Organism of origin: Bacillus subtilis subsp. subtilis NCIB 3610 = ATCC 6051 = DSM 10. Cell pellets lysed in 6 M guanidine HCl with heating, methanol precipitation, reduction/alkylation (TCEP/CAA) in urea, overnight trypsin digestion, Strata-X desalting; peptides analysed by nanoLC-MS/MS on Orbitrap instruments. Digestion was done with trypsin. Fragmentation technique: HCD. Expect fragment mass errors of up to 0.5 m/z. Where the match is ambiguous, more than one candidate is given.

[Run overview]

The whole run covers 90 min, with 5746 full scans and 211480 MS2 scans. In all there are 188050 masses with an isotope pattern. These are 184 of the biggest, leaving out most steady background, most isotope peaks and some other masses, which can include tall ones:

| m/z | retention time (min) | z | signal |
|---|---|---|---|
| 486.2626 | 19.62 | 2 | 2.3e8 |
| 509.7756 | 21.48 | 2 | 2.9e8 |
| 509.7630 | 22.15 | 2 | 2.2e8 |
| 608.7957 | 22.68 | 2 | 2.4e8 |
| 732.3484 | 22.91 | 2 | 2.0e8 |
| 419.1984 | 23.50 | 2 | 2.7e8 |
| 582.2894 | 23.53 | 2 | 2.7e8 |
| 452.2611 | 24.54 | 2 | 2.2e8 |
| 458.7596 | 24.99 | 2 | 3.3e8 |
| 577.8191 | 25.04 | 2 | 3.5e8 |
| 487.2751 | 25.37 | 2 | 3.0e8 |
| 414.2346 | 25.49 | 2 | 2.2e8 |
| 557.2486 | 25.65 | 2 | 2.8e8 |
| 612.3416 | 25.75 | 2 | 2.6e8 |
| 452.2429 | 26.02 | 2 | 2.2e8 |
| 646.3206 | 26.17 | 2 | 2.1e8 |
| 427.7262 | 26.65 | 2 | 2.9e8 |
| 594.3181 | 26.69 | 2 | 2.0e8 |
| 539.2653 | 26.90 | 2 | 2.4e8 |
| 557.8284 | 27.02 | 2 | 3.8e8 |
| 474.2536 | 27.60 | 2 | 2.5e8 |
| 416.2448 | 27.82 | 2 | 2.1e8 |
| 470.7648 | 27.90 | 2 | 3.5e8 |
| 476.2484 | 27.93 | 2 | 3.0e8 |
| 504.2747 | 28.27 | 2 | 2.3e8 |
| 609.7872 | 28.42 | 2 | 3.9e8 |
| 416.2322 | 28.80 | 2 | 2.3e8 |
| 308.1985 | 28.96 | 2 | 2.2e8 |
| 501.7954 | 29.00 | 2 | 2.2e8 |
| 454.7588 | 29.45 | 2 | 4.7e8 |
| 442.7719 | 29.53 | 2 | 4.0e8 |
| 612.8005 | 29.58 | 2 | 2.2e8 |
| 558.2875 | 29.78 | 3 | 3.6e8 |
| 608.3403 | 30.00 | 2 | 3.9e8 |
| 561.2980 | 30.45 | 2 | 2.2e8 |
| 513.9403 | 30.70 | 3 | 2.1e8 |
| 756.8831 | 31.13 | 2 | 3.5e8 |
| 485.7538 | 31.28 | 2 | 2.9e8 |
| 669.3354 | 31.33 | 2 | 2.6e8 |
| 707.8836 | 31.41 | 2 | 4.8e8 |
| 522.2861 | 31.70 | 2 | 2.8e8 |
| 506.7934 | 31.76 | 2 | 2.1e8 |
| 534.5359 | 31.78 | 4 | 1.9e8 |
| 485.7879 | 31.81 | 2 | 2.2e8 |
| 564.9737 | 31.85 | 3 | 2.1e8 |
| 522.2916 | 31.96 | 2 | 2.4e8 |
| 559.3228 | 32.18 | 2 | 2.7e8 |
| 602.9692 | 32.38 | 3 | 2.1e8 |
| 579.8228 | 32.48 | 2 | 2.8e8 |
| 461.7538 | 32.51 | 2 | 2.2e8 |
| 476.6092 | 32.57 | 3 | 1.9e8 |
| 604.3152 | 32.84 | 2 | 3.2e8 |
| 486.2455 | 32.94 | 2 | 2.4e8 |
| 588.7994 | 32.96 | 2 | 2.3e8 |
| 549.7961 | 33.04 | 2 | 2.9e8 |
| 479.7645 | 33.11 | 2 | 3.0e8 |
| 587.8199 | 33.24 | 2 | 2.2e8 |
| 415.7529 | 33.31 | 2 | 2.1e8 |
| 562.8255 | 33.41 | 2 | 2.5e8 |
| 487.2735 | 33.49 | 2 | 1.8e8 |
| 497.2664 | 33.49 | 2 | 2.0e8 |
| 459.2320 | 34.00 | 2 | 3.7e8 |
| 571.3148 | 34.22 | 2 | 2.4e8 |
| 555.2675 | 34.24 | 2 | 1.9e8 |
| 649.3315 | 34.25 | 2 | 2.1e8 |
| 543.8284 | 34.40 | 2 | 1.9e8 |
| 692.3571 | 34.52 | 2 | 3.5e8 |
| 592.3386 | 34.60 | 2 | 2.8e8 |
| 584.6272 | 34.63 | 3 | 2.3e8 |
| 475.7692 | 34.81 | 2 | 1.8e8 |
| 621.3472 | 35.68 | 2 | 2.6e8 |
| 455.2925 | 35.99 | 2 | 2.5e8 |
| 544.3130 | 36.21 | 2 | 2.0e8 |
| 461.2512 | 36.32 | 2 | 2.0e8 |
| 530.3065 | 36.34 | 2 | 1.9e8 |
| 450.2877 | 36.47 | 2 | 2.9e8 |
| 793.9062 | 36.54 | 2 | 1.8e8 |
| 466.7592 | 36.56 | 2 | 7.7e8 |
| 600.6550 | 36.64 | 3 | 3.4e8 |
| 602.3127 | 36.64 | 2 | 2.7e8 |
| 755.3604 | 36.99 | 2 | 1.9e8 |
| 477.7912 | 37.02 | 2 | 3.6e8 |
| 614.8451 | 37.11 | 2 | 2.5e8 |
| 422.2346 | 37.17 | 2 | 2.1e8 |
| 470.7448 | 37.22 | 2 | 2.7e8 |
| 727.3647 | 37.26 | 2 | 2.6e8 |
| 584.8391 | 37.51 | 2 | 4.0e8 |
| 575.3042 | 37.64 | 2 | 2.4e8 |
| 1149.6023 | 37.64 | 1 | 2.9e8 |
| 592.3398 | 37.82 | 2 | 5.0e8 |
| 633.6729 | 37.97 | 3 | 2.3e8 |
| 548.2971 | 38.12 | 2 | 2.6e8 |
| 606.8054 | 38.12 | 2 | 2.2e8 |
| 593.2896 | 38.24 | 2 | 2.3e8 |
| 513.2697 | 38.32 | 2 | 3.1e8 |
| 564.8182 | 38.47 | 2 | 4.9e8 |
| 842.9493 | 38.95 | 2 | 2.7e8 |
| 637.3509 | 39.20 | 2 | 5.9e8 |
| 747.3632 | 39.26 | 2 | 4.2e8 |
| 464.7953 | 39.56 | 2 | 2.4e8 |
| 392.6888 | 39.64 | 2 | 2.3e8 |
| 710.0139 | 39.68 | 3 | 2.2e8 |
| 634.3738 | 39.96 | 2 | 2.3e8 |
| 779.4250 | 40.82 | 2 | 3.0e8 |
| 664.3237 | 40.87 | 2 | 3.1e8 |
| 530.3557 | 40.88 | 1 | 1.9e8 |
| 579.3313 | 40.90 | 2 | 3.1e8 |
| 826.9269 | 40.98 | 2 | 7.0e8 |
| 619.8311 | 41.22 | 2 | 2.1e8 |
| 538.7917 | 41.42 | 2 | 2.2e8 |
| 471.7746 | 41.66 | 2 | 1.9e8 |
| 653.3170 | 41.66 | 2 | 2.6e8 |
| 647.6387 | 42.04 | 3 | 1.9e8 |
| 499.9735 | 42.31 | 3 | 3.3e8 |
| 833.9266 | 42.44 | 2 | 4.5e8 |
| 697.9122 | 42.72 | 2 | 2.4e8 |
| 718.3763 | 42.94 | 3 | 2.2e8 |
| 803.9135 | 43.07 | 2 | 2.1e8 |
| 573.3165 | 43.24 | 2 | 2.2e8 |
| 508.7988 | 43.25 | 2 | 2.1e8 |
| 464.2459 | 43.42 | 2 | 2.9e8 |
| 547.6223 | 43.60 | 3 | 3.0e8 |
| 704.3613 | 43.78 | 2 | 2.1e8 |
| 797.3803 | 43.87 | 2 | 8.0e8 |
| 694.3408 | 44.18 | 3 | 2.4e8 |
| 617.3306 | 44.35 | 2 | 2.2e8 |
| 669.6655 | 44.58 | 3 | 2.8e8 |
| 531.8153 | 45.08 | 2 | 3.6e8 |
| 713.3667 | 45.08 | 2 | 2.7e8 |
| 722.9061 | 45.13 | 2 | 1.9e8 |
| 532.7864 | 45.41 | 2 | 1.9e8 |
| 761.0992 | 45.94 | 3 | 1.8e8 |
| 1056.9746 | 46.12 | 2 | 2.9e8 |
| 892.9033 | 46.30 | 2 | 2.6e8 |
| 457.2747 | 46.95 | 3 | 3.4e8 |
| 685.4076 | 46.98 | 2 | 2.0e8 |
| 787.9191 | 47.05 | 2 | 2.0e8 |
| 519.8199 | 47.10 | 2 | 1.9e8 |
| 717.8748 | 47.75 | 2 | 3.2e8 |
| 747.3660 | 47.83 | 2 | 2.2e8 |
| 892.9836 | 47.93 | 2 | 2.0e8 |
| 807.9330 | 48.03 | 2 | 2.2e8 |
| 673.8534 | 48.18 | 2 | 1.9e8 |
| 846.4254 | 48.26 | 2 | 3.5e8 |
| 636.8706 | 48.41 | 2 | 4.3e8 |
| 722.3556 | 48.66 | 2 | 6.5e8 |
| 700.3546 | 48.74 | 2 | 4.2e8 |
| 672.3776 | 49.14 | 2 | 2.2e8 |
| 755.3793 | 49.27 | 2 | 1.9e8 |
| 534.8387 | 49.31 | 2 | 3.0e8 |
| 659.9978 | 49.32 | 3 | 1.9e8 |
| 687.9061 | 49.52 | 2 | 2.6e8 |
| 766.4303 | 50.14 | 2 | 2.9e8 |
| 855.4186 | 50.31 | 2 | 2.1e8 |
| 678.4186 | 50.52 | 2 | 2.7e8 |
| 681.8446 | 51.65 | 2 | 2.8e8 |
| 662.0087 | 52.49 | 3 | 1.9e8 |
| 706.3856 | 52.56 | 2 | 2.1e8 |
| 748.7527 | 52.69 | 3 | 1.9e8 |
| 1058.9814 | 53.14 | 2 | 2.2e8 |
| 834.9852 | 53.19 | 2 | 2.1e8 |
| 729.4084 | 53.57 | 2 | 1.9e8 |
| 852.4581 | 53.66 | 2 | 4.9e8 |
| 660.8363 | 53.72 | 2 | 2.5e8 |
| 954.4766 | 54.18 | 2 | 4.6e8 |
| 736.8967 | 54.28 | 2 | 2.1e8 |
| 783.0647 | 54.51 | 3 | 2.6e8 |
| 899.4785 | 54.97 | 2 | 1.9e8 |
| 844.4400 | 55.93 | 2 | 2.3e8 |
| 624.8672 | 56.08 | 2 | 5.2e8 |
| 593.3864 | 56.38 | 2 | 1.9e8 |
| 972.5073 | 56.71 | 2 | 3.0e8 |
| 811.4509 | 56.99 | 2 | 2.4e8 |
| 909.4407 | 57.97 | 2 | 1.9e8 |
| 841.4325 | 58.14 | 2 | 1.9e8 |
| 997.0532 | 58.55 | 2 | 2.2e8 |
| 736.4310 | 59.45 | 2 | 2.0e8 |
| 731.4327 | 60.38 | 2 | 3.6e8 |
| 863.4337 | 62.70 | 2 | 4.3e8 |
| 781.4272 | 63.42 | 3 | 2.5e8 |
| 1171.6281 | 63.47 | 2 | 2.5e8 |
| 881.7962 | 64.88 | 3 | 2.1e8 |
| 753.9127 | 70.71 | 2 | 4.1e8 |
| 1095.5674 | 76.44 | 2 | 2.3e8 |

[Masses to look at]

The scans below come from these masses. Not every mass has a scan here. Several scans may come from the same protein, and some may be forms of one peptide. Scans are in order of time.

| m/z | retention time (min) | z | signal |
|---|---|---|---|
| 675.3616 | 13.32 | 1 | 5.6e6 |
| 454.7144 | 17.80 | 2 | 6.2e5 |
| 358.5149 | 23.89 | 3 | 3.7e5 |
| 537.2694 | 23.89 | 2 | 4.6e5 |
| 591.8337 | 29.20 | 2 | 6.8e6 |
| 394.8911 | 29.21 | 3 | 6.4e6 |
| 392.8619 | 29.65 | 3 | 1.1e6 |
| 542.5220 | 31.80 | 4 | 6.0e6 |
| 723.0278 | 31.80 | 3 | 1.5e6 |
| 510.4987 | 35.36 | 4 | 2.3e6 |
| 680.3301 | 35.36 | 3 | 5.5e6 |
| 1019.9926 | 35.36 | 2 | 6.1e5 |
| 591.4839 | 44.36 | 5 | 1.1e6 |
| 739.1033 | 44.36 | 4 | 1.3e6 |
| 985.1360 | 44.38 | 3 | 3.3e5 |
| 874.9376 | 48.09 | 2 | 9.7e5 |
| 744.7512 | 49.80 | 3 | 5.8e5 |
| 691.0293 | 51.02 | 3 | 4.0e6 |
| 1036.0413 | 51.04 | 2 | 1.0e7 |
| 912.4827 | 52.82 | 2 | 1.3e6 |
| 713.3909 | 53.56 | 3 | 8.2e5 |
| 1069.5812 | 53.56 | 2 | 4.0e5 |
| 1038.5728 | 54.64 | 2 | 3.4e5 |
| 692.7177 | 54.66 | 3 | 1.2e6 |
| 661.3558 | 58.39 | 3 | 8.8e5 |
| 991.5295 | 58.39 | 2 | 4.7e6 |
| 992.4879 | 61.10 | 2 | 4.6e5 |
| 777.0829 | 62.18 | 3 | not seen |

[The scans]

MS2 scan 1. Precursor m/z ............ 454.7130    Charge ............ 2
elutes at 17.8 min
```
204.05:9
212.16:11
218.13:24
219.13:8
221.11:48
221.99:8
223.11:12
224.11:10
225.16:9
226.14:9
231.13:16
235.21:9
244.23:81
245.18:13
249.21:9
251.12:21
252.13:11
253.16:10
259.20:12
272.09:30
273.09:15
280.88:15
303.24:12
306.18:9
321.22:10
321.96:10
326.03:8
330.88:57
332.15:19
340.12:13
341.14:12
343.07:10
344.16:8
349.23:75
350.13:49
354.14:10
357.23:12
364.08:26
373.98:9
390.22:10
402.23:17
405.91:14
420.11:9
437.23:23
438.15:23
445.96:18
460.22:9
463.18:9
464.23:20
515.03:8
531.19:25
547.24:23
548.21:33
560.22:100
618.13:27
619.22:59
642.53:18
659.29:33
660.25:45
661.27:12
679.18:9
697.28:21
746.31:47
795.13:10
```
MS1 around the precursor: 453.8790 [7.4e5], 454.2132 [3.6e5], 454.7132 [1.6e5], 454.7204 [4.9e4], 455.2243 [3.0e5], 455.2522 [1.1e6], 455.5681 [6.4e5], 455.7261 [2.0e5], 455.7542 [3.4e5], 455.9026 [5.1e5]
Annotated peaks: none
Assignment: no peptide assigned

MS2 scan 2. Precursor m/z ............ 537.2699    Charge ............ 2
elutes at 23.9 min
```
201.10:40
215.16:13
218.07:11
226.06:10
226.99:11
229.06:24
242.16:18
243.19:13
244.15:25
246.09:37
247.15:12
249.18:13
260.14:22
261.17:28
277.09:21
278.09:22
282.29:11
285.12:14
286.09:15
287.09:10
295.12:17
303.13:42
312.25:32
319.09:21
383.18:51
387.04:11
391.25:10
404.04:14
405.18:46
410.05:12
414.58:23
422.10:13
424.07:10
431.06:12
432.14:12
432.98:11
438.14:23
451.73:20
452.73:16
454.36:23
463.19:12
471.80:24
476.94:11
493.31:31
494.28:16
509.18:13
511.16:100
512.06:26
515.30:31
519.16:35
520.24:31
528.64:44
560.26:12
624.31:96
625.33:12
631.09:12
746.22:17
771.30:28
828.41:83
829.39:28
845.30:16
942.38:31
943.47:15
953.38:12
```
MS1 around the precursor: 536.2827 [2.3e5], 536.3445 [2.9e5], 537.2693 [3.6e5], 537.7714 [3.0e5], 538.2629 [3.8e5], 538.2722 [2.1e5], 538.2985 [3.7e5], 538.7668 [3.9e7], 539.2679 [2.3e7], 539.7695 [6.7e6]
Annotated peaks: y2 +HR (312.25); y3 +A (383.18); y4 +Q (511.16); y5 +I (624.31); y6 +F (771.30); y7 +G (828.41); y8 +N (942.38); y8²⁺ (471.80); b2 +MN (246.09); b3 +G (303.13); y2-NH3 (295.12); b2-NH3 (229.06); b3-H2O (285.12); b3-NH3 (286.09); b4-H2O (432.14); a2 (218.07); precursor-H2O²⁺ (528.64); y4+i (512.06); y5+i (625.33); y7+i (829.39); y8+i (943.47)
Assignment: MNGFIQAHR
Confidence: 0.99
Alternatives: none close
From: Arabinose metabolism transcriptional repressor (araR, P96711)

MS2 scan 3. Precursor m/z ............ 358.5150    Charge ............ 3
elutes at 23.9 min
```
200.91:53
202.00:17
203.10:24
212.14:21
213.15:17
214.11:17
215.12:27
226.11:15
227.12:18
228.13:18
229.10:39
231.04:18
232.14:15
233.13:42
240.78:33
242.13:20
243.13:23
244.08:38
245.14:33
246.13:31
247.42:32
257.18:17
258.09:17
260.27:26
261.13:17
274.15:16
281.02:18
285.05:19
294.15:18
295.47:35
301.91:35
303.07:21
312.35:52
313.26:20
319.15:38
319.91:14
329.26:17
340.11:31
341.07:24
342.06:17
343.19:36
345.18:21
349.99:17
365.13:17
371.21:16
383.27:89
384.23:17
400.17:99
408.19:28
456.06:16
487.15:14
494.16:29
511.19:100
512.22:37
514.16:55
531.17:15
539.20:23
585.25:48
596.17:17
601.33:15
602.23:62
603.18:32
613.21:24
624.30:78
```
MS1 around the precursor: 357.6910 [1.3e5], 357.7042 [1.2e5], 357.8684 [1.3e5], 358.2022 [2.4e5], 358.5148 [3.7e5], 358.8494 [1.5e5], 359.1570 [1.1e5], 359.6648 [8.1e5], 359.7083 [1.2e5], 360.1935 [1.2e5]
Same neutral mass as scan 2, in a different charge state and at about the same time. Recurring here: scan 2's y2, y3, y4 and y5.
Annotated peaks: y2 +HR (312.35); y3 +A (383.27); y4 +Q (511.19); y5 +I (624.30); y3+i (384.23); y4+i (512.22)
Assignment: MNGFIQAHR
Confidence: 0.98
Alternatives: none close
From: Arabinose metabolism transcriptional repressor (araR, P96711)

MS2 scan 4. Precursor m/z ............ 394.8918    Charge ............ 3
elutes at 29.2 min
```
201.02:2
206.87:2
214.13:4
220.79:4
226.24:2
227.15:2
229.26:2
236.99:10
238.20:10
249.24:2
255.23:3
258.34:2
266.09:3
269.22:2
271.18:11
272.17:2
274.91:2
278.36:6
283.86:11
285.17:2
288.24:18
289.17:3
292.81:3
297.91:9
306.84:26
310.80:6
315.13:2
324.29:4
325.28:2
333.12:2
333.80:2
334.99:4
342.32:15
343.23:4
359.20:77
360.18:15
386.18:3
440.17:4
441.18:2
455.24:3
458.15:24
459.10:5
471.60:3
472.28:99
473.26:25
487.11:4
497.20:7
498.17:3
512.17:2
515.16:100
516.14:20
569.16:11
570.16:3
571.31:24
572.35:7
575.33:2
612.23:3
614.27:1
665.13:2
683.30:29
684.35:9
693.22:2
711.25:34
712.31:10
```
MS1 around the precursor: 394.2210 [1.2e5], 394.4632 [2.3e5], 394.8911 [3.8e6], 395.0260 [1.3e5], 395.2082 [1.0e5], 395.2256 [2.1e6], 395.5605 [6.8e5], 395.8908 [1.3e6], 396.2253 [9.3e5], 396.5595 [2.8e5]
Annotated peaks: y2 +IR (288.24); y3 +A (359.20); y4 +I (472.28); y5 +V (571.31); b2 +GR (214.13); b4 +ED (458.15); b5 +G (515.16); b6 +P (612.23); b6²⁺ (306.84); b7 +V (711.25); y2-NH3 (271.18); y4-NH3 (455.24); b4-H2O (440.17); b5-H2O (497.20); y3+i (360.18); b4-H2O+i (441.18); b4+i (459.10); y4+i (473.26); b5+i (516.14); y5+i (572.35); b7+i (712.31)
Assignment: GREDGPVIAIR
Confidence: 0.99
Alternatives: none close
From: N-acetylcysteine deacetylase (scmP, P54955)

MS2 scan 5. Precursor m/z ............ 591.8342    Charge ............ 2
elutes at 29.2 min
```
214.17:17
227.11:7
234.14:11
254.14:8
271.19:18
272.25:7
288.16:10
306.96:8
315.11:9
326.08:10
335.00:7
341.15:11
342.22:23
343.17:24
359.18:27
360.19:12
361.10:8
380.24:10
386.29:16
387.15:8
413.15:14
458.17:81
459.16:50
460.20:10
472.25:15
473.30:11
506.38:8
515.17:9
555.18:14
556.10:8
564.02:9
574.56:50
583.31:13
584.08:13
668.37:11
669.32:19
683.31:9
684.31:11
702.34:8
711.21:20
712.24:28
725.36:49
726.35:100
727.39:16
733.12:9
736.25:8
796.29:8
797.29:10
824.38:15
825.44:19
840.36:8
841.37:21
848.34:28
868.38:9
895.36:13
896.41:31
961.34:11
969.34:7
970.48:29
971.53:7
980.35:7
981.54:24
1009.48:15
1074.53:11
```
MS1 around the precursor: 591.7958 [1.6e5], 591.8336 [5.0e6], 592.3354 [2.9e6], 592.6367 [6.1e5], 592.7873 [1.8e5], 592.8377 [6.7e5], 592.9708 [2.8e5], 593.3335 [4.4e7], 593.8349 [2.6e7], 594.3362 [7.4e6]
The same neutral mass as scan 4, in a different charge state and at about the same time. The peaks in common include that scan's b2, b4, b5, b7, y2, y3 and y4.
Annotated peaks: y2 +IR (288.16); y3 +A (359.18); y4 +I (472.25); y6 +PV (668.37); y6²⁺ (335.00); y7 +G (725.36); y8 +D (840.36); y9 +E (969.34); b2 +GR (214.17); b3 +E (343.17); b4 +D (458.17); b5 +G (515.17); b7 +PV (711.21); b8 +I (824.38); b9 +A (895.36); y3-H2O (341.15); b3-NH3 (326.08); a3 (315.11); a7 (683.31)
Assignment: GREDGPVIAIR
Confidence: 0.99
Alternatives: none close
From: N-acetylcysteine deacetylase (scmP, P54955)

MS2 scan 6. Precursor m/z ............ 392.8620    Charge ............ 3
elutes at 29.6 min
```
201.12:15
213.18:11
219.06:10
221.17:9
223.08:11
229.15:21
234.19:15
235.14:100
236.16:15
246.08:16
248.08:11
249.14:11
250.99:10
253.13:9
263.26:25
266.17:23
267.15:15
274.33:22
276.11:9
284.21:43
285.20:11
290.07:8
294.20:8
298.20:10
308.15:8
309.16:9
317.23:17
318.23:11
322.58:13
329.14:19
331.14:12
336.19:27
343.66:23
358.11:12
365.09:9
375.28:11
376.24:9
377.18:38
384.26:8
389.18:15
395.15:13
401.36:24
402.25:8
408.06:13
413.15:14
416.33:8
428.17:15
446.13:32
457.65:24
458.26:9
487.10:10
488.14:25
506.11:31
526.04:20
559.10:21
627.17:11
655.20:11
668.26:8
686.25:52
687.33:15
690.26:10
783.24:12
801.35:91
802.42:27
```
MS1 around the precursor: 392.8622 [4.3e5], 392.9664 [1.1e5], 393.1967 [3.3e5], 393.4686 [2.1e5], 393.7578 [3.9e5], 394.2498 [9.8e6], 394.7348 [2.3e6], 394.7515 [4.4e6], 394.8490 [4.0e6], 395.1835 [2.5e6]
Annotated peaks: y2 +HK (284.21); y3 +E (413.15); y5 +C[+57.0215]L (686.25); y5²⁺ (343.66); y6 +D (801.35); y6²⁺ (401.36); y7²⁺ +I (457.65); b2 +YV (263.26); y2-H2O (266.17); a2 (235.14); y5+i (687.33); y6+i (802.42)
Assignment: YVIDC[+57.0215]LEHK
Confidence: 0.99
Alternatives: none close
From: Arabinose metabolism transcriptional repressor (araR, P96711)

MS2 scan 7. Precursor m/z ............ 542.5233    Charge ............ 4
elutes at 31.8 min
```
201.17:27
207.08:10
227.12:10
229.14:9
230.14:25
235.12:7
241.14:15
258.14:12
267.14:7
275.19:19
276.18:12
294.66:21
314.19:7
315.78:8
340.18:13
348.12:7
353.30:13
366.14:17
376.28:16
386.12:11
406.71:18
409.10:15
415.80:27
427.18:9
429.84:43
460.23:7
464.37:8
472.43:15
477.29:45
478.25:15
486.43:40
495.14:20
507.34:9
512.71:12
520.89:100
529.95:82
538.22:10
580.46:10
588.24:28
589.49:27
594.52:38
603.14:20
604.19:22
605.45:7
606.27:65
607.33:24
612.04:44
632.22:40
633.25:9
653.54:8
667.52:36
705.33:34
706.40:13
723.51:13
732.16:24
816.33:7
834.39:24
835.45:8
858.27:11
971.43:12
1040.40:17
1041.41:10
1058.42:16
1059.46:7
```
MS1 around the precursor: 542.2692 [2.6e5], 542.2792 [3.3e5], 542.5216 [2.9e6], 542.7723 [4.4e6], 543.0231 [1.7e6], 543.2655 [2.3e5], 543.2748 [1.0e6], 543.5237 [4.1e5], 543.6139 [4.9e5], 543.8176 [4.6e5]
Annotated peaks: y2 +KK (275.19); y3 +T (376.28); y4 +T (477.29); y5 +E (606.27); y6 +V (705.33); y6²⁺ (353.30); y7 +E (834.39); b2 +DL (229.14); b3 +H (366.14); b4 +E (495.14); b5 +H (632.22); b7 +PE (858.27); b7²⁺ (429.84); b8 +L (971.43); b8²⁺ (486.43); b9 +S (1058.42); b9²⁺ (529.95); b10²⁺ +F (603.14); b11²⁺ +Q (667.52); y2-NH3 (258.14); y4-NH3 (460.23); y5-H2O (588.24); y7-H2O (816.33); b3-H2O (348.12); b9-H2O (1040.40); b10-H2O²⁺ (594.52); a5 (604.19); precursor-H2O⁴⁺ (538.22); y4+i (478.25); y5+i (607.33); b5+i (633.25); y6+i (706.40); y7+i (835.45); b9-H2O+i (1041.41); b9+i (1059.46)
Assignment: DLHEHPELSFQEVETTKK
Confidence: 0.99
Alternatives: none close
From: N-acetylcysteine deacetylase (scmP, P54955)

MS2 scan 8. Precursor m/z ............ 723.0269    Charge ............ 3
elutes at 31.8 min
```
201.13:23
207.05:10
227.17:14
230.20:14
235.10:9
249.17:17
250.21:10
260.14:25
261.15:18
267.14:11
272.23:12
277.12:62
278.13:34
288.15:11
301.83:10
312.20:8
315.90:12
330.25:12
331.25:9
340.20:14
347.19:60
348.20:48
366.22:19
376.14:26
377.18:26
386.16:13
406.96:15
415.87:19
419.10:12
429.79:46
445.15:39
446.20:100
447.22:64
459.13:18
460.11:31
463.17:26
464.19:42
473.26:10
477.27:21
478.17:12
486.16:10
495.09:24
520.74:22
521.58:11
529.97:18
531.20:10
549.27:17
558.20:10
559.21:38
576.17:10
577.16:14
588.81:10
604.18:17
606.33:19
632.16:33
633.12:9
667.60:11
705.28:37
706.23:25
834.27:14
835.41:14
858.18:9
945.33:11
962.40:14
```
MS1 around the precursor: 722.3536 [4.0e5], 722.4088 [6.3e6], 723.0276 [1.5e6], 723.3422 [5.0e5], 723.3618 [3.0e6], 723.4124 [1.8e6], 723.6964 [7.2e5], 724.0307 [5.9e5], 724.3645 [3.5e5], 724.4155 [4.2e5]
The same neutral mass as scan 7, in a different charge state and at about the same time. Recurring here: scan 7's b7, b7²⁺, b8²⁺, y3, y4, y5, y6 and y7.
Annotated peaks: y3 +TKK (376.14); y4 +T (477.27); y5 +E (606.33); y6 +V (705.28); y7 +E (834.27); y8 +Q (962.40); b4 (495.09); b5 +H (632.16); b7 +PE (858.18); b7²⁺ (429.79); b8²⁺ +L (486.16); b11³⁺ +SFQ (445.15); b9-H2O²⁺ (520.74); a5 (604.18); b5+i (633.12)
Assignment: DLHEHPELSFQEVETTKK
Confidence: 0.99
Alternatives: none close
From: N-acetylcysteine deacetylase (scmP, P54955)

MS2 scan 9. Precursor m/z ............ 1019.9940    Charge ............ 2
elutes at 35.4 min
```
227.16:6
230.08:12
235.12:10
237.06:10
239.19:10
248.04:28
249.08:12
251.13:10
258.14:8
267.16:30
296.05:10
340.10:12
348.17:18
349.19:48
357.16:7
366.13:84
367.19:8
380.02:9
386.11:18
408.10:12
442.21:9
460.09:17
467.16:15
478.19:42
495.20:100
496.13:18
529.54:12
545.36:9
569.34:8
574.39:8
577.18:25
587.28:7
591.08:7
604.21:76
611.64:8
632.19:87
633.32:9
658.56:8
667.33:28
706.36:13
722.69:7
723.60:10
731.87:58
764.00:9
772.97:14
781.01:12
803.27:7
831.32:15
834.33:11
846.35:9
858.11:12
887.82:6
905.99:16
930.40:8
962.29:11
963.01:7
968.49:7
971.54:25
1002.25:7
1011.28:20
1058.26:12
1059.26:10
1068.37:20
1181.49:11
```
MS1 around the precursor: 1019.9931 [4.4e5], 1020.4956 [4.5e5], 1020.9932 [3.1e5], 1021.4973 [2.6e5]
Relative to scan 8, this peptide measures about 128.09 Da lighter. The peaks in common include scan 8's b4 and b5. Moved by the same mass: scan 8's y3 to 248.04 (y2 here), y4 to 349.19 (y3 here), y5 to 478.19 (y4 here), y6 to 577.18 (y5 here), y7 to 706.36 (y6 here).
Annotated peaks: y2 +TK (248.04); y3 +T (349.19); y4 +E (478.19); y5 +V (577.18); y6 +E (706.36); y7 +Q (834.33); y9 +SF (1068.37); y10 +L (1181.49); y10²⁺ (591.08); y15²⁺ (905.99); b3 +DLH (366.13); b4 +E (495.20); b5 +H (632.19); b8 +PEL (971.54); b12²⁺ (731.87); y2-H2O (230.08); b3-H2O (348.17); a4 (467.16); a5 (604.21); b3+i (367.19); b4+i (496.13); b5+i (633.32)
Assignment: DLHEHPELSFQEVETTK
Confidence: 0.99
Alternatives: none close
From: N-acetylcysteine deacetylase (scmP, P54955)

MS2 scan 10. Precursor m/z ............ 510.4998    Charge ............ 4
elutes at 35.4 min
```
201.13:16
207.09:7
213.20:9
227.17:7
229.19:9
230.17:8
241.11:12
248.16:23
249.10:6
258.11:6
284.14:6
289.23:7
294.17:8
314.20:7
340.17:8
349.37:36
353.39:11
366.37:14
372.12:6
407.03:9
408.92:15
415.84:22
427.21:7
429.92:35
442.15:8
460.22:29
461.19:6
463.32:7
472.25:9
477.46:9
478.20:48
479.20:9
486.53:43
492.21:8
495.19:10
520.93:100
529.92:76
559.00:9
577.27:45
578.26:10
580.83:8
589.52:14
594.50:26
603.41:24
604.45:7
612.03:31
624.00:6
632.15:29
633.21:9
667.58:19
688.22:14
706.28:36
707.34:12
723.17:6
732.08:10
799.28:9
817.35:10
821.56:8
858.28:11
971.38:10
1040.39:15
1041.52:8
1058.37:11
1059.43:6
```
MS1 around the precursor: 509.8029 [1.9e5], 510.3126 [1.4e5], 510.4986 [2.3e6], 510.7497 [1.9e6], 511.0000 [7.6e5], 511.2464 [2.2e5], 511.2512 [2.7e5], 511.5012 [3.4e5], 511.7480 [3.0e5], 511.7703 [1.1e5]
Same neutral mass as scan 9, in a different charge state and at about the same time. The peaks in common include scan 9's b4, b5, b8, b12²⁺, y2, y4, y5 and y6.
Annotated peaks: y2 +TK (248.16); y4 +ET (478.20); y5 +V (577.27); y5²⁺ (289.23); y6 +E (706.28); b2 +DL (229.19); b4 +HE (495.19); b5 +H (632.15); b7 +PE (858.28); b7²⁺ (429.92); b8 +L (971.38); b8²⁺ (486.53); b9 +S (1058.37); b9²⁺ (529.92); b10²⁺ +F (603.41); b11²⁺ +Q (667.58); b12²⁺ +E (732.08); y4-H2O (460.22); y7-NH3 (817.35); b9-H2O (1040.39); b9-H2O²⁺ (520.93); a2 (201.13); y4+i (479.20); y5+i (578.26); b5+i (633.21); y6+i (707.34); b9-H2O+i (1041.52); b9+i (1059.43)
Assignment: DLHEHPELSFQEVETTK
Confidence: 0.99
Alternatives: none close
From: N-acetylcysteine deacetylase (scmP, P54955)

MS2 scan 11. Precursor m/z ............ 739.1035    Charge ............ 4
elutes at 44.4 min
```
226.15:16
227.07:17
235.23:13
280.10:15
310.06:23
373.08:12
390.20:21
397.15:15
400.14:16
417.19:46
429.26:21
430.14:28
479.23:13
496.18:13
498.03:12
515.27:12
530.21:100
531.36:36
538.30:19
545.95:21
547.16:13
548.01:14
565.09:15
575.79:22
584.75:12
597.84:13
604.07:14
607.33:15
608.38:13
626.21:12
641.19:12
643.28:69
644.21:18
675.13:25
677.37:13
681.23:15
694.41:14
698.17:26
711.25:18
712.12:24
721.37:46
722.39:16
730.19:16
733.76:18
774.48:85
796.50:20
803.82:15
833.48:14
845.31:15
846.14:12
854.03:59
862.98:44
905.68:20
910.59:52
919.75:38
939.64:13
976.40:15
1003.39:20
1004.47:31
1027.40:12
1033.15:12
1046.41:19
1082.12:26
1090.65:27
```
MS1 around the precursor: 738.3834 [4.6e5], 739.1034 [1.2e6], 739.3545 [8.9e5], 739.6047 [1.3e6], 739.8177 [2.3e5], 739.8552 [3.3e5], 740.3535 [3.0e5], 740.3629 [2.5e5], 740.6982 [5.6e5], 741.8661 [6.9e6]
Annotated peaks: y3 +NQR (417.19); y4 +L (530.21); y5 +L (643.28); y6 +M (774.48); y7 +A (845.31); y9 +GT (1003.39); y13²⁺ (694.41); b4 (373.08); b6 +MH (641.19); b7 +A (712.12); b16²⁺ (862.98); b17²⁺ +I (919.75); b19²⁺ +IG (1004.47); b21²⁺ +TA (1090.65); y3-NH3 (400.14); b17-H2O²⁺ (910.59); y4+i (531.36); y5+i (644.21)
Assignment: VDGTMHAC[+57.0215]GHDFHTASIIGTAMLLNQR
Confidence: 0.99
Alternatives: none close
From: N-acetylcysteine deacetylase (scmP, P54955)

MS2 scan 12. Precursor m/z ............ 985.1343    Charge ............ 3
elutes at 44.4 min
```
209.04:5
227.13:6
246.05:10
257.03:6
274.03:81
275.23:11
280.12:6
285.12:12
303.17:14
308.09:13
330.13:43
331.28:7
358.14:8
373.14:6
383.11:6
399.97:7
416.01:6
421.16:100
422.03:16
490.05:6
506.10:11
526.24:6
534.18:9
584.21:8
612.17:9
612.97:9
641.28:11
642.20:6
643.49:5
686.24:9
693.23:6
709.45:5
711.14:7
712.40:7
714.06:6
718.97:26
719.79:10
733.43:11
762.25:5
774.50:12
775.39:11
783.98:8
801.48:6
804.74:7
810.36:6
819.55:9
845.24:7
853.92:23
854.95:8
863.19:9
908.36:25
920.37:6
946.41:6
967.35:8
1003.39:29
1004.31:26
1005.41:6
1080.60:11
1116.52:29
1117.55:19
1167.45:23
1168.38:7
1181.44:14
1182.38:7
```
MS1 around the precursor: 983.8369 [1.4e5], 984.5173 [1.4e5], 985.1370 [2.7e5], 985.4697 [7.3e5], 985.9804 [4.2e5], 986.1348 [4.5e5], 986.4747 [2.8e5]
Same neutral mass as scan 11, in a different charge state and at about the same time. Shared peaks include that scan's b4, b6, b7, b16²⁺, y5, y6 and y9.
Annotated peaks: y2 +QR (303.17); y5 +LLN (643.49); y6 +M (774.50); y8 +TA (946.41); y9 +G (1003.39); y10 +I (1116.52); b4 (373.14); b6 +MH (641.28); b7 +A (712.40); b10²⁺ +C[+57.0215]GH (534.18); b11 +D (1181.44); b13²⁺ +FH (733.43); b14²⁺ +T (783.98); b15²⁺ +A (819.55); b16²⁺ +S (863.19); y2-H2O (285.12); b15-H2O²⁺ (810.36); b16-H2O²⁺ (853.92); b6+i (642.20); y10+i (1117.55); b11+i (1182.38)
Assignment: VDGTMHAC[+57.0215]GHDFHTASIIGTAMLLNQR
Confidence: 0.99
Alternatives: none close
From: N-acetylcysteine deacetylase (scmP, P54955)

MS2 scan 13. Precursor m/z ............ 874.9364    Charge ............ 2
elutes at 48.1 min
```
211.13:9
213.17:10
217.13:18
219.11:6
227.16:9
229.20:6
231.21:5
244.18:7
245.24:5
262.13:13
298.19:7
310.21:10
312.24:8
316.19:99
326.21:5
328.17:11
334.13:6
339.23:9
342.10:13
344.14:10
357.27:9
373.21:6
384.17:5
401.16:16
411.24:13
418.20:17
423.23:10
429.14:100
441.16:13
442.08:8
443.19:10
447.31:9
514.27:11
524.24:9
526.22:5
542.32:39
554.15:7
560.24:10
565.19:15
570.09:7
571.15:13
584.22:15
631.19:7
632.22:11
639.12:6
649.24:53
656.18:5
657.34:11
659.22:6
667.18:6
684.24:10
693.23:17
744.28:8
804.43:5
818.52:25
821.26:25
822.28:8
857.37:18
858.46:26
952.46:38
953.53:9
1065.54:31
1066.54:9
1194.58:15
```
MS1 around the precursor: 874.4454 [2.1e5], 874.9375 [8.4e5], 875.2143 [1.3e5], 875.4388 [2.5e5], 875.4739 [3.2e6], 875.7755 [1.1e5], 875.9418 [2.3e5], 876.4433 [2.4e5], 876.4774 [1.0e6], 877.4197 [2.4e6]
Annotated peaks: y2 +SR (262.13); y4 +GV (418.20); y5 +F (565.19); y6 +Q (693.23); y7 +Q (821.26); y7²⁺ (411.24); y8 +M (952.46); y9 +L (1065.54); y10 +E (1194.58); y14²⁺ (818.52); b2 +IP (211.13); b3 +T (312.24); b4 +E (441.16); b6 +NE (684.24); y2-H2O (244.18); y3-NH3 (344.14); y4-NH3 (401.16); y7-NH3 (804.43); b4-H2O (423.23); b6-NH3 (667.18); a6 (656.18); y7+i (822.28); y8+i (953.53); y9+i (1066.54)
Assignment: IPTENELMQQFGVSR
Confidence: 0.99
Alternatives: none close
From: Arabinose metabolism transcriptional repressor (araR, P96711)

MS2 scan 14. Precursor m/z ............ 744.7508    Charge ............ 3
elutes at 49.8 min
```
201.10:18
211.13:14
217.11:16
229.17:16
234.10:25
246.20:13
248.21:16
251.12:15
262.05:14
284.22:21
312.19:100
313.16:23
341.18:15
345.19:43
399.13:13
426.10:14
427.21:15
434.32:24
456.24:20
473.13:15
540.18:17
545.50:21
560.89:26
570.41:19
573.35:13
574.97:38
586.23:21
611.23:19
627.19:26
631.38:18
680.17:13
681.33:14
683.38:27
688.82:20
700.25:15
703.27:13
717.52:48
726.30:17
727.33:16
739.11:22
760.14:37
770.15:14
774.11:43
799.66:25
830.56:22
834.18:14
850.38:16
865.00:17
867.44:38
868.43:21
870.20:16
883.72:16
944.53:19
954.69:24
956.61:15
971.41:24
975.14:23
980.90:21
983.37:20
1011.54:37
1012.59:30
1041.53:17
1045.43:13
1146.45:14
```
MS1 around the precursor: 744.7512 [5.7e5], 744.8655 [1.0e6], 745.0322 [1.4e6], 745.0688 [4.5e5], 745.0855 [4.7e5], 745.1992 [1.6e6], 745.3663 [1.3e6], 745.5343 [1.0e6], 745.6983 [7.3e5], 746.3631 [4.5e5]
Annotated peaks: y2 +TK (248.21); y3 +P (345.19); y5 +VE (573.35); y9 (971.41); y11²⁺ +HI (611.23); b4 (456.24); b5 +N (570.41); b6 +L (683.38); b9 +LSQ (1011.54); b10²⁺ +H (574.97); b11²⁺ +I (631.38); b12²⁺ +D (688.82); b13²⁺ +G (717.52); b14²⁺ +L (774.11); b15²⁺ +I (830.56); b17²⁺ or y17-H2O²⁺ (944.53); b9+i (1012.59)
Assignment: RGLENLLSQHIDGLIVEPTK
Confidence: 0.99
Alternatives: none close
From: Arabinose metabolism transcriptional repressor (araR, P96711)

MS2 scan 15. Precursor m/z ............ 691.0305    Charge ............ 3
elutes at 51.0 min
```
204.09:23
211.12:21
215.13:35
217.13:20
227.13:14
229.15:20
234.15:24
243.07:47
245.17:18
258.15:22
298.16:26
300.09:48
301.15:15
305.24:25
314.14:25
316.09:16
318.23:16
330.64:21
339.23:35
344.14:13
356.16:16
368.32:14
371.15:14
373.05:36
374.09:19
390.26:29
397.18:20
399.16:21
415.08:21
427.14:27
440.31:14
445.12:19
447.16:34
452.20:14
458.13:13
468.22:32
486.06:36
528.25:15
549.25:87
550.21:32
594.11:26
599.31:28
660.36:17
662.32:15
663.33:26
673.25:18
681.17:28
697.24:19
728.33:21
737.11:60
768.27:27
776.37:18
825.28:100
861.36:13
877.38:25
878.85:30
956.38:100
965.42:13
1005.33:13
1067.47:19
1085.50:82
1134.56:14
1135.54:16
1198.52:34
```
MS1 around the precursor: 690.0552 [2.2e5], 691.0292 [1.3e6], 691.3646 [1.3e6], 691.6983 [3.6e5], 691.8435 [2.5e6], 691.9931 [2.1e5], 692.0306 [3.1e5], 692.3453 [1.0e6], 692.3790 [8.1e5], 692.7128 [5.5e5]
Annotated peaks: y2 +SK (234.15); y3 +A (305.24); y4 +F (452.20); y5 +P (549.25); y6 +L (662.32); y7 +N (776.37); y8 +T (877.38); y9 +Q (1005.33); y10 +E (1134.56); y13²⁺ +PIQ (737.11); b3 +ADI (300.09); b4 +D (415.08); b5 +A (486.06); b6 +L (599.31); y2-NH3 (217.13); b4-H2O (397.18); b5-H2O (468.22); y5+i (550.21)
Assignment: ADIDALPIQEQTNLPFASK
Confidence: 0.99
Alternatives: none close
From: N-acetylcysteine deacetylase (scmP, P54955)

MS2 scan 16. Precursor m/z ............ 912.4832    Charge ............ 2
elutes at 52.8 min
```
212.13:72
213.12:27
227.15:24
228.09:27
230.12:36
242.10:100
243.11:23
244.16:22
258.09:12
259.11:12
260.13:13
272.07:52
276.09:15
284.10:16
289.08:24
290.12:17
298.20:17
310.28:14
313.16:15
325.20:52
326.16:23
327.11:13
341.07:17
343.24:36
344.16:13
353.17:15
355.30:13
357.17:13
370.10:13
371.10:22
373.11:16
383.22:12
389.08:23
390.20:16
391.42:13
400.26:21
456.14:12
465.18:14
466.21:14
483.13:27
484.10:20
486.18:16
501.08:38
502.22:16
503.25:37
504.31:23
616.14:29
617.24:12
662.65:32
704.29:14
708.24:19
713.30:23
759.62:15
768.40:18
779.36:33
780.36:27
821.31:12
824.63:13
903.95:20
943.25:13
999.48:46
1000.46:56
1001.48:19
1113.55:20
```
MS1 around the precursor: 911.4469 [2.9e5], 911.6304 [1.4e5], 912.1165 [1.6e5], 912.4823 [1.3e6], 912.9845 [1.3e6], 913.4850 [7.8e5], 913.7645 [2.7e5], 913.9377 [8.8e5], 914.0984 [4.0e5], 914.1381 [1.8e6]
Annotated peaks: y2 +EK (276.09); y3 +L (389.08); y4 +N (503.25); y5 +L (616.14); y6 +Y (779.36); y8 +GY (999.48); y11²⁺ +PNI (662.65); b3 +SAL (272.07); b4 +Q (400.26); b5 +T (501.08); y2-H2O (258.09); y3-H2O (371.10); y4-NH3 (486.18); b4-NH3 (383.22); b5-H2O (483.13); b5+i (502.22); y5+i (617.24)
Assignment: SALQTPNIGYYLNLEK
Confidence: 0.99
Alternatives: none close
From: Arabinose metabolism transcriptional repressor (araR, P96711)

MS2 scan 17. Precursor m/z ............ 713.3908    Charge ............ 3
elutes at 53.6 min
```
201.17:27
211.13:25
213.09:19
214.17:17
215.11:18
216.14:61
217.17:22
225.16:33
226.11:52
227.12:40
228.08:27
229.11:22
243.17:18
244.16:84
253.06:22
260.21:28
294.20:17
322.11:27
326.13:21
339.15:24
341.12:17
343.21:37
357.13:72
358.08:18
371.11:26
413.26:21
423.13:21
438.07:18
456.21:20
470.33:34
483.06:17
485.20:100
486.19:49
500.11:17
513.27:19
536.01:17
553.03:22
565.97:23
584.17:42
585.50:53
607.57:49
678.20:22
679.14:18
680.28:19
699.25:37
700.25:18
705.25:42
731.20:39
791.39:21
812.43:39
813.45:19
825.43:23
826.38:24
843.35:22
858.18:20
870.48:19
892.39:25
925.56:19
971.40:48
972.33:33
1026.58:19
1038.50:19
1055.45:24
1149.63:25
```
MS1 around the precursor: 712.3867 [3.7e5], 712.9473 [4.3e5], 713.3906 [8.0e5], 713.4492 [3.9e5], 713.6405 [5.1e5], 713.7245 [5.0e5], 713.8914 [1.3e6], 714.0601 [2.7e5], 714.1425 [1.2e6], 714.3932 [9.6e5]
Annotated peaks: y2 +LK (260.21); y4 +PQ (485.20); y6 +DV (699.25); y7 +L (812.43); y8 +I (925.56); b2 +RW (343.21); b3 +L (456.21); b4 +E (585.50); b6 +EE (843.35); b7 +Q (971.40); b9²⁺ +IE (607.57); y3-NH3 (371.11); b2-NH3 (326.13); b6-H2O (825.43); b6-NH3 (826.38); y2-NH3 or y4²⁺ (243.17); y5 or y10²⁺ (584.17); y6+i (700.25); y7+i (813.45); b7+i (972.33)
Assignment: RWLEEEQIEILDVPQLK
Confidence: 0.99
Alternatives: none close
From: N-acetylcysteine deacetylase (scmP, P54955)

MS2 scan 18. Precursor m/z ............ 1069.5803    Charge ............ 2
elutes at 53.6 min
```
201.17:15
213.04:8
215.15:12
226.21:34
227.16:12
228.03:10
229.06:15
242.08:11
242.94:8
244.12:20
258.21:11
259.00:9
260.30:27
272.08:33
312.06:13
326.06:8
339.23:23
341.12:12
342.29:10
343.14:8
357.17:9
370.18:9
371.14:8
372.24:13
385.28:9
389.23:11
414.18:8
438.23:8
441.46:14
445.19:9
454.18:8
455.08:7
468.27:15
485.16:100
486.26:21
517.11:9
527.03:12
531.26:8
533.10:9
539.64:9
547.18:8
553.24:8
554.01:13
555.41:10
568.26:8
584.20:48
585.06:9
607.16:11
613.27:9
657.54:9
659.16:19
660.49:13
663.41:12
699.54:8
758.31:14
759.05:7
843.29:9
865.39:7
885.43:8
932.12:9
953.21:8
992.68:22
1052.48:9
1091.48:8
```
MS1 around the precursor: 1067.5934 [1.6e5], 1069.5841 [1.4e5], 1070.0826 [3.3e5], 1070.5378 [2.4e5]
The same neutral mass as scan 17, at another charge and at about the same time. Recurring here: that scan's b6, y2, y4 and y6.
Annotated peaks: y2 +LK (260.30); y4 +PQ (485.16); y5 +V (584.20); y6 +D (699.54); b6 (843.29); y2-H2O (242.08); y3-H2O (370.18); y4-NH3 (468.27); b2-NH3 (326.06); b3-H2O (438.23); b4-NH3 (568.26); b7-H2O (953.21); y4+i (486.26)
Assignment: RWLEEEQIEILDVPQLK
Confidence: 0.99
Alternatives: none close
From: N-acetylcysteine deacetylase (scmP, P54955)

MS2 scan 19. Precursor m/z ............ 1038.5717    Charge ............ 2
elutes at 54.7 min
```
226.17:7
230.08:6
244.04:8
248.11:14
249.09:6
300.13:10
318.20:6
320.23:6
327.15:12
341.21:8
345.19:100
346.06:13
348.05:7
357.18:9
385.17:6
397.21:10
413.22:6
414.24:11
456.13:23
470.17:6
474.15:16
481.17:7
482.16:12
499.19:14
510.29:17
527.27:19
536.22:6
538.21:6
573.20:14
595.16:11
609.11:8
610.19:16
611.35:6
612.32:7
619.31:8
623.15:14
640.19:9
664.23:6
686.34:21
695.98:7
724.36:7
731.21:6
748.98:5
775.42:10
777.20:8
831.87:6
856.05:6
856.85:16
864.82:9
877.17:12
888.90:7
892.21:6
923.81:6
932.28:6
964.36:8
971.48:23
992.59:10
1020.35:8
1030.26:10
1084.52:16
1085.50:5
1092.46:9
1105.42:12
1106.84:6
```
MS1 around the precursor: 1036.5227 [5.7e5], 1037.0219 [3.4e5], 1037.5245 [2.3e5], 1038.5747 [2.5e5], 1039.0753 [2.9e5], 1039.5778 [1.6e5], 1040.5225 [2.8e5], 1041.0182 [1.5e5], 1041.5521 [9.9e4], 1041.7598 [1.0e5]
Compared with scan 14, the neutral mass is about 156.10 Da lighter. Shared peaks include that scan's y2, y3, y5 and y9. Moved by the same mass: that scan's b4 to 300.13 (b3 here), b5 to 414.24 (b4 here), b6 to 527.27 (b5 here).
Annotated peaks: y2 +TK (248.11); y3 +P (345.19); y4 +E (474.15); y5 +V (573.20); y6 +I (686.34); y9 +DGL (971.48); y10 +I (1084.52); y14²⁺ (775.42); y15²⁺ +L (831.87); y16²⁺ +N (888.90); b3 +GLE (300.13); b4 +N (414.24); b5 +L (527.27); b6 +L (640.19); b9 +SQH (992.59); b10 +I (1105.42); y2-H2O (230.08); y3-H2O (327.15); y4-H2O (456.13); b4-NH3 (397.21); b5-NH3 (510.29); a5 (499.19); a6 (612.32); y10+i (1085.50)
Assignment: GLENLLSQHIDGLIVEPTK
Confidence: 0.99
Alternatives: none close
From: Arabinose metabolism transcriptional repressor (araR, P96711)

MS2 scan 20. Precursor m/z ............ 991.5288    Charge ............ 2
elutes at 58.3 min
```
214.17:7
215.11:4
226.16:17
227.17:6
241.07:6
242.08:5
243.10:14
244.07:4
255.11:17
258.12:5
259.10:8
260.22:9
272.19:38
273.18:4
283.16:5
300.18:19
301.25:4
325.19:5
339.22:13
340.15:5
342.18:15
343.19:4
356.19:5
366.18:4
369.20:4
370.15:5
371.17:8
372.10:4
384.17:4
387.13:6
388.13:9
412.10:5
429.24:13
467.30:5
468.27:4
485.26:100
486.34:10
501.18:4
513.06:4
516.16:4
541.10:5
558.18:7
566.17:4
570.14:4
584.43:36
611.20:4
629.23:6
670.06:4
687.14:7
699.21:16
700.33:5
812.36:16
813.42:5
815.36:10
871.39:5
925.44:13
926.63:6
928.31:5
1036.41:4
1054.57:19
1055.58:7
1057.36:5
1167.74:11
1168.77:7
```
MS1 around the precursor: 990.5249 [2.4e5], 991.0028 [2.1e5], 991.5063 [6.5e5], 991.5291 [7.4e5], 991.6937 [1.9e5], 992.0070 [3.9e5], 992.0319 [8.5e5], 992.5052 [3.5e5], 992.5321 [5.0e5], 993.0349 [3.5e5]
Against scan 18, this peptide measures about 156.10 Da lighter. Recurring here: that scan's y2, y4 and y6. Moved by the same mass: scan 18's b6 to 687.14 (b5 here).
Annotated peaks: y2 +LK (260.22); y3 +Q (388.13); y4 +P (485.26); y6 +DV (699.21); y7 +L (812.36); y8 +I (925.44); y9 +E (1054.57); y10 +I (1167.74); b2 +WL (300.18); b3 +E (429.24); b4 +E (558.18); b5 +E (687.14); b6 +Q (815.36); b7 +I (928.31); b8 +E (1057.36); y2-NH3 (243.10); y3-H2O (370.15); y3-NH3 (371.17); y4-H2O (467.30); a2 (272.19); y5 or y10²⁺ (584.43); y4+i (486.34); y6+i (700.33); y7+i (813.42); y8+i (926.63); y9+i (1055.58); y10+i (1168.77)
Assignment: WLEEEQIEILDVPQLK
Confidence: 0.99
Alternatives: none close
From: N-acetylcysteine deacetylase (scmP, P54955)

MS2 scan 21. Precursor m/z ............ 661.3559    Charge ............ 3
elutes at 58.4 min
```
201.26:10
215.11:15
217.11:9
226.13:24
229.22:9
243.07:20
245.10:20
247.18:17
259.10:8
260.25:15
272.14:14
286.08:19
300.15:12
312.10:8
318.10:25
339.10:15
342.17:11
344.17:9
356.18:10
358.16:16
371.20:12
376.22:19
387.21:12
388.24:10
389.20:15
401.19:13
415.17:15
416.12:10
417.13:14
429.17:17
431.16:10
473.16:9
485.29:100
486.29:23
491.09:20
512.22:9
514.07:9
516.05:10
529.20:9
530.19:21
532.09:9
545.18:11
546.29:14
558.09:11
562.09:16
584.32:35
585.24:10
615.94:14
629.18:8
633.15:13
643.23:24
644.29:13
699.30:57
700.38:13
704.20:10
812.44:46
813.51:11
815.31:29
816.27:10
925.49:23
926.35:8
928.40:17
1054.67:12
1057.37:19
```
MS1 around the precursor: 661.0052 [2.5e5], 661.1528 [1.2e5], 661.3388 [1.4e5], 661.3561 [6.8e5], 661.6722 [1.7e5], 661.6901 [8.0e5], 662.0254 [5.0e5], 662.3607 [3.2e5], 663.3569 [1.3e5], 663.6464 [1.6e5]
The same neutral mass as scan 20, in a different charge state and at about the same time. Shared peaks include scan 20's b8, y2, y3, y4, y6, y7, y8 and y9.
Annotated peaks: y2 +LK (260.25); y3 +Q (388.24); y4 +P (485.29); y5 +V (584.32); y6 +D (699.30); y7 +L (812.44); y8 +I (925.49); y9 +E (1054.67); b2 +WL (300.15); b3 +E (429.17); b6 +EEQ (815.31); b7 +I (928.40); b8 +E (1057.37); b8²⁺ (529.20); y3-NH3 (371.20); a2 (272.14); a3 (401.19); a4 (530.19); y4²⁺ or y2-NH3 (243.07); y4+i (486.29); y5+i (585.24); y6+i (700.38); y7+i (813.51); b6+i (816.27); y8+i (926.35)
Assignment: WLEEEQIEILDVPQLK
Confidence: 0.99
Alternatives: none close
From: N-acetylcysteine deacetylase (scmP, P54955)

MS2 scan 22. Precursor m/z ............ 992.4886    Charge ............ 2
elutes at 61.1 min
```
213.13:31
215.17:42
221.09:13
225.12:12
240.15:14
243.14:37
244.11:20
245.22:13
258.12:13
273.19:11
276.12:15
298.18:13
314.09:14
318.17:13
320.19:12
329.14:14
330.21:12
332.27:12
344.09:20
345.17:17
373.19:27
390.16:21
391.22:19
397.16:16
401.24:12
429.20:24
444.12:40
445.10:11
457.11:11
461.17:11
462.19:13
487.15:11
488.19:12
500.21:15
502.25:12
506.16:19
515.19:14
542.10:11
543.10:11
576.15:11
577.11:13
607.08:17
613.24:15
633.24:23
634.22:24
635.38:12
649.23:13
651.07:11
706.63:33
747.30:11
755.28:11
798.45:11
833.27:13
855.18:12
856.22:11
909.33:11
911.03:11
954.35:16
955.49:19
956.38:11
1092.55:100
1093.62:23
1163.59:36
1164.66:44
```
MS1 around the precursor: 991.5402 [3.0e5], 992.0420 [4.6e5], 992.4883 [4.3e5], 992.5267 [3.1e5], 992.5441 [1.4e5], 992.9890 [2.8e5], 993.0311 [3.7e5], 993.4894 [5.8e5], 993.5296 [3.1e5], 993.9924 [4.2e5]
Annotated peaks: y2 +EK (276.12); y4 +TE (506.16); y8 (954.35); b2 +EL (243.14); b3 +F (390.16); b4 +P (487.15); y2-H2O (258.12); y4-H2O (488.19); b2-H2O (225.12); a2 (215.17)
Assignment: ELFPSPDMIVTFTTEEK
Confidence: 0.90
Alternatives: none close
From: Arabinose metabolism transcriptional repressor (araR, P96711)

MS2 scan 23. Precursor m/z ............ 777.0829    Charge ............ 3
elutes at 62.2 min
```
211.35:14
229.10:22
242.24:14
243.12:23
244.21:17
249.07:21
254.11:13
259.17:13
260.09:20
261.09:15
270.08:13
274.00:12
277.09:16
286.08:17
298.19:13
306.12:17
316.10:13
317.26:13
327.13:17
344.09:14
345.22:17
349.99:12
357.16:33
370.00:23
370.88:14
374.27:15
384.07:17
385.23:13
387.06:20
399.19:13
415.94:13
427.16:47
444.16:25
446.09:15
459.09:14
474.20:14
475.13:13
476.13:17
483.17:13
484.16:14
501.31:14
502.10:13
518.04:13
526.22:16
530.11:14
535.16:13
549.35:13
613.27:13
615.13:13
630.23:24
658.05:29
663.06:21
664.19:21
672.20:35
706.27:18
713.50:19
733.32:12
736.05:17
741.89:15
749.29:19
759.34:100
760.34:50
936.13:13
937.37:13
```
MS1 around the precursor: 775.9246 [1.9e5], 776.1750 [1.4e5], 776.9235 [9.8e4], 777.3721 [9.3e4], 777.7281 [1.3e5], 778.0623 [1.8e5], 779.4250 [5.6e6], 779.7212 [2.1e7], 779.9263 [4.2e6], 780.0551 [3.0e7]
Annotated peaks: none
Assignment: not identified

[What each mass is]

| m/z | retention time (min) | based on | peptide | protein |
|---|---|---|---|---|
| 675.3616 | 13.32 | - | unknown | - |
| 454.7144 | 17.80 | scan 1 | unknown | - |
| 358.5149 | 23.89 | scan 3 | MNGFIQAHR | araR |
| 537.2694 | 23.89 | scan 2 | MNGFIQAHR | araR |
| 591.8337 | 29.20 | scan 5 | GREDGPVIAIR | scmP |
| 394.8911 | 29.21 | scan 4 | GREDGPVIAIR | scmP |
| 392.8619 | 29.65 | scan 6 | YVIDC[+57.0215]LEHK | araR |
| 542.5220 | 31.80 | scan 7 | DLHEHPELSFQEVETTKK | scmP |
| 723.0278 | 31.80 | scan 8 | DLHEHPELSFQEVETTKK | scmP |
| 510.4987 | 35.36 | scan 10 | DLHEHPELSFQEVETTK | scmP |
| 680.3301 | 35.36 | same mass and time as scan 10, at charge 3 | DLHEHPELSFQEVETTK | scmP |
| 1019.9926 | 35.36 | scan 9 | DLHEHPELSFQEVETTK | scmP |
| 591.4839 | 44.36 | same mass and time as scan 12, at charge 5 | VDGTMHAC[+57.0215]GHDFHTASIIGTAMLLNQR | scmP |
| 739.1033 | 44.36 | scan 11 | VDGTMHAC[+57.0215]GHDFHTASIIGTAMLLNQR | scmP |
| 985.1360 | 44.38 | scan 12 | VDGTMHAC[+57.0215]GHDFHTASIIGTAMLLNQR | scmP |
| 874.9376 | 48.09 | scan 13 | IPTENELMQQFGVSR | araR |
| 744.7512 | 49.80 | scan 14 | RGLENLLSQHIDGLIVEPTK | araR |
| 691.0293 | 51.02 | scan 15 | ADIDALPIQEQTNLPFASK | scmP |
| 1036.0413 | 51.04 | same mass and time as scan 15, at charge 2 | ADIDALPIQEQTNLPFASK | scmP |
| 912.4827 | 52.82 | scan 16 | SALQTPNIGYYLNLEK | araR |
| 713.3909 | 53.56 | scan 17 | RWLEEEQIEILDVPQLK | scmP |
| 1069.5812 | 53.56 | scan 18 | RWLEEEQIEILDVPQLK | scmP |
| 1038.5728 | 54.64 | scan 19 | GLENLLSQHIDGLIVEPTK | araR |
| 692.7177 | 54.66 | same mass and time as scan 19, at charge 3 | GLENLLSQHIDGLIVEPTK | araR |
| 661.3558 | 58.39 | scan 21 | WLEEEQIEILDVPQLK | scmP |
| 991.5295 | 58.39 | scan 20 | WLEEEQIEILDVPQLK | scmP |
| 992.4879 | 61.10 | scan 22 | ELFPSPDMIVTFTTEEK | araR |
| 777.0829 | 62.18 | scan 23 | unknown | - |

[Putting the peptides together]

- Scans 2, 3, 6, 13, 14, 16, 19 and 22: 7 peptides of Arabinose metabolism transcriptional repressor (araR, P96711). These scans cover residues 27-41, 126-161, 219-227, 230-246 and 330-338 of its 362 residues.
- Scans 4, 5, 7, 8, 9, 10, 11, 12, 15, 17, 18, 20 and 21: 7 peptides of N-acetylcysteine deacetylase (scmP, P54955). These scans cover residues 16-33, 36-52 and 61-117 of its 380 residues.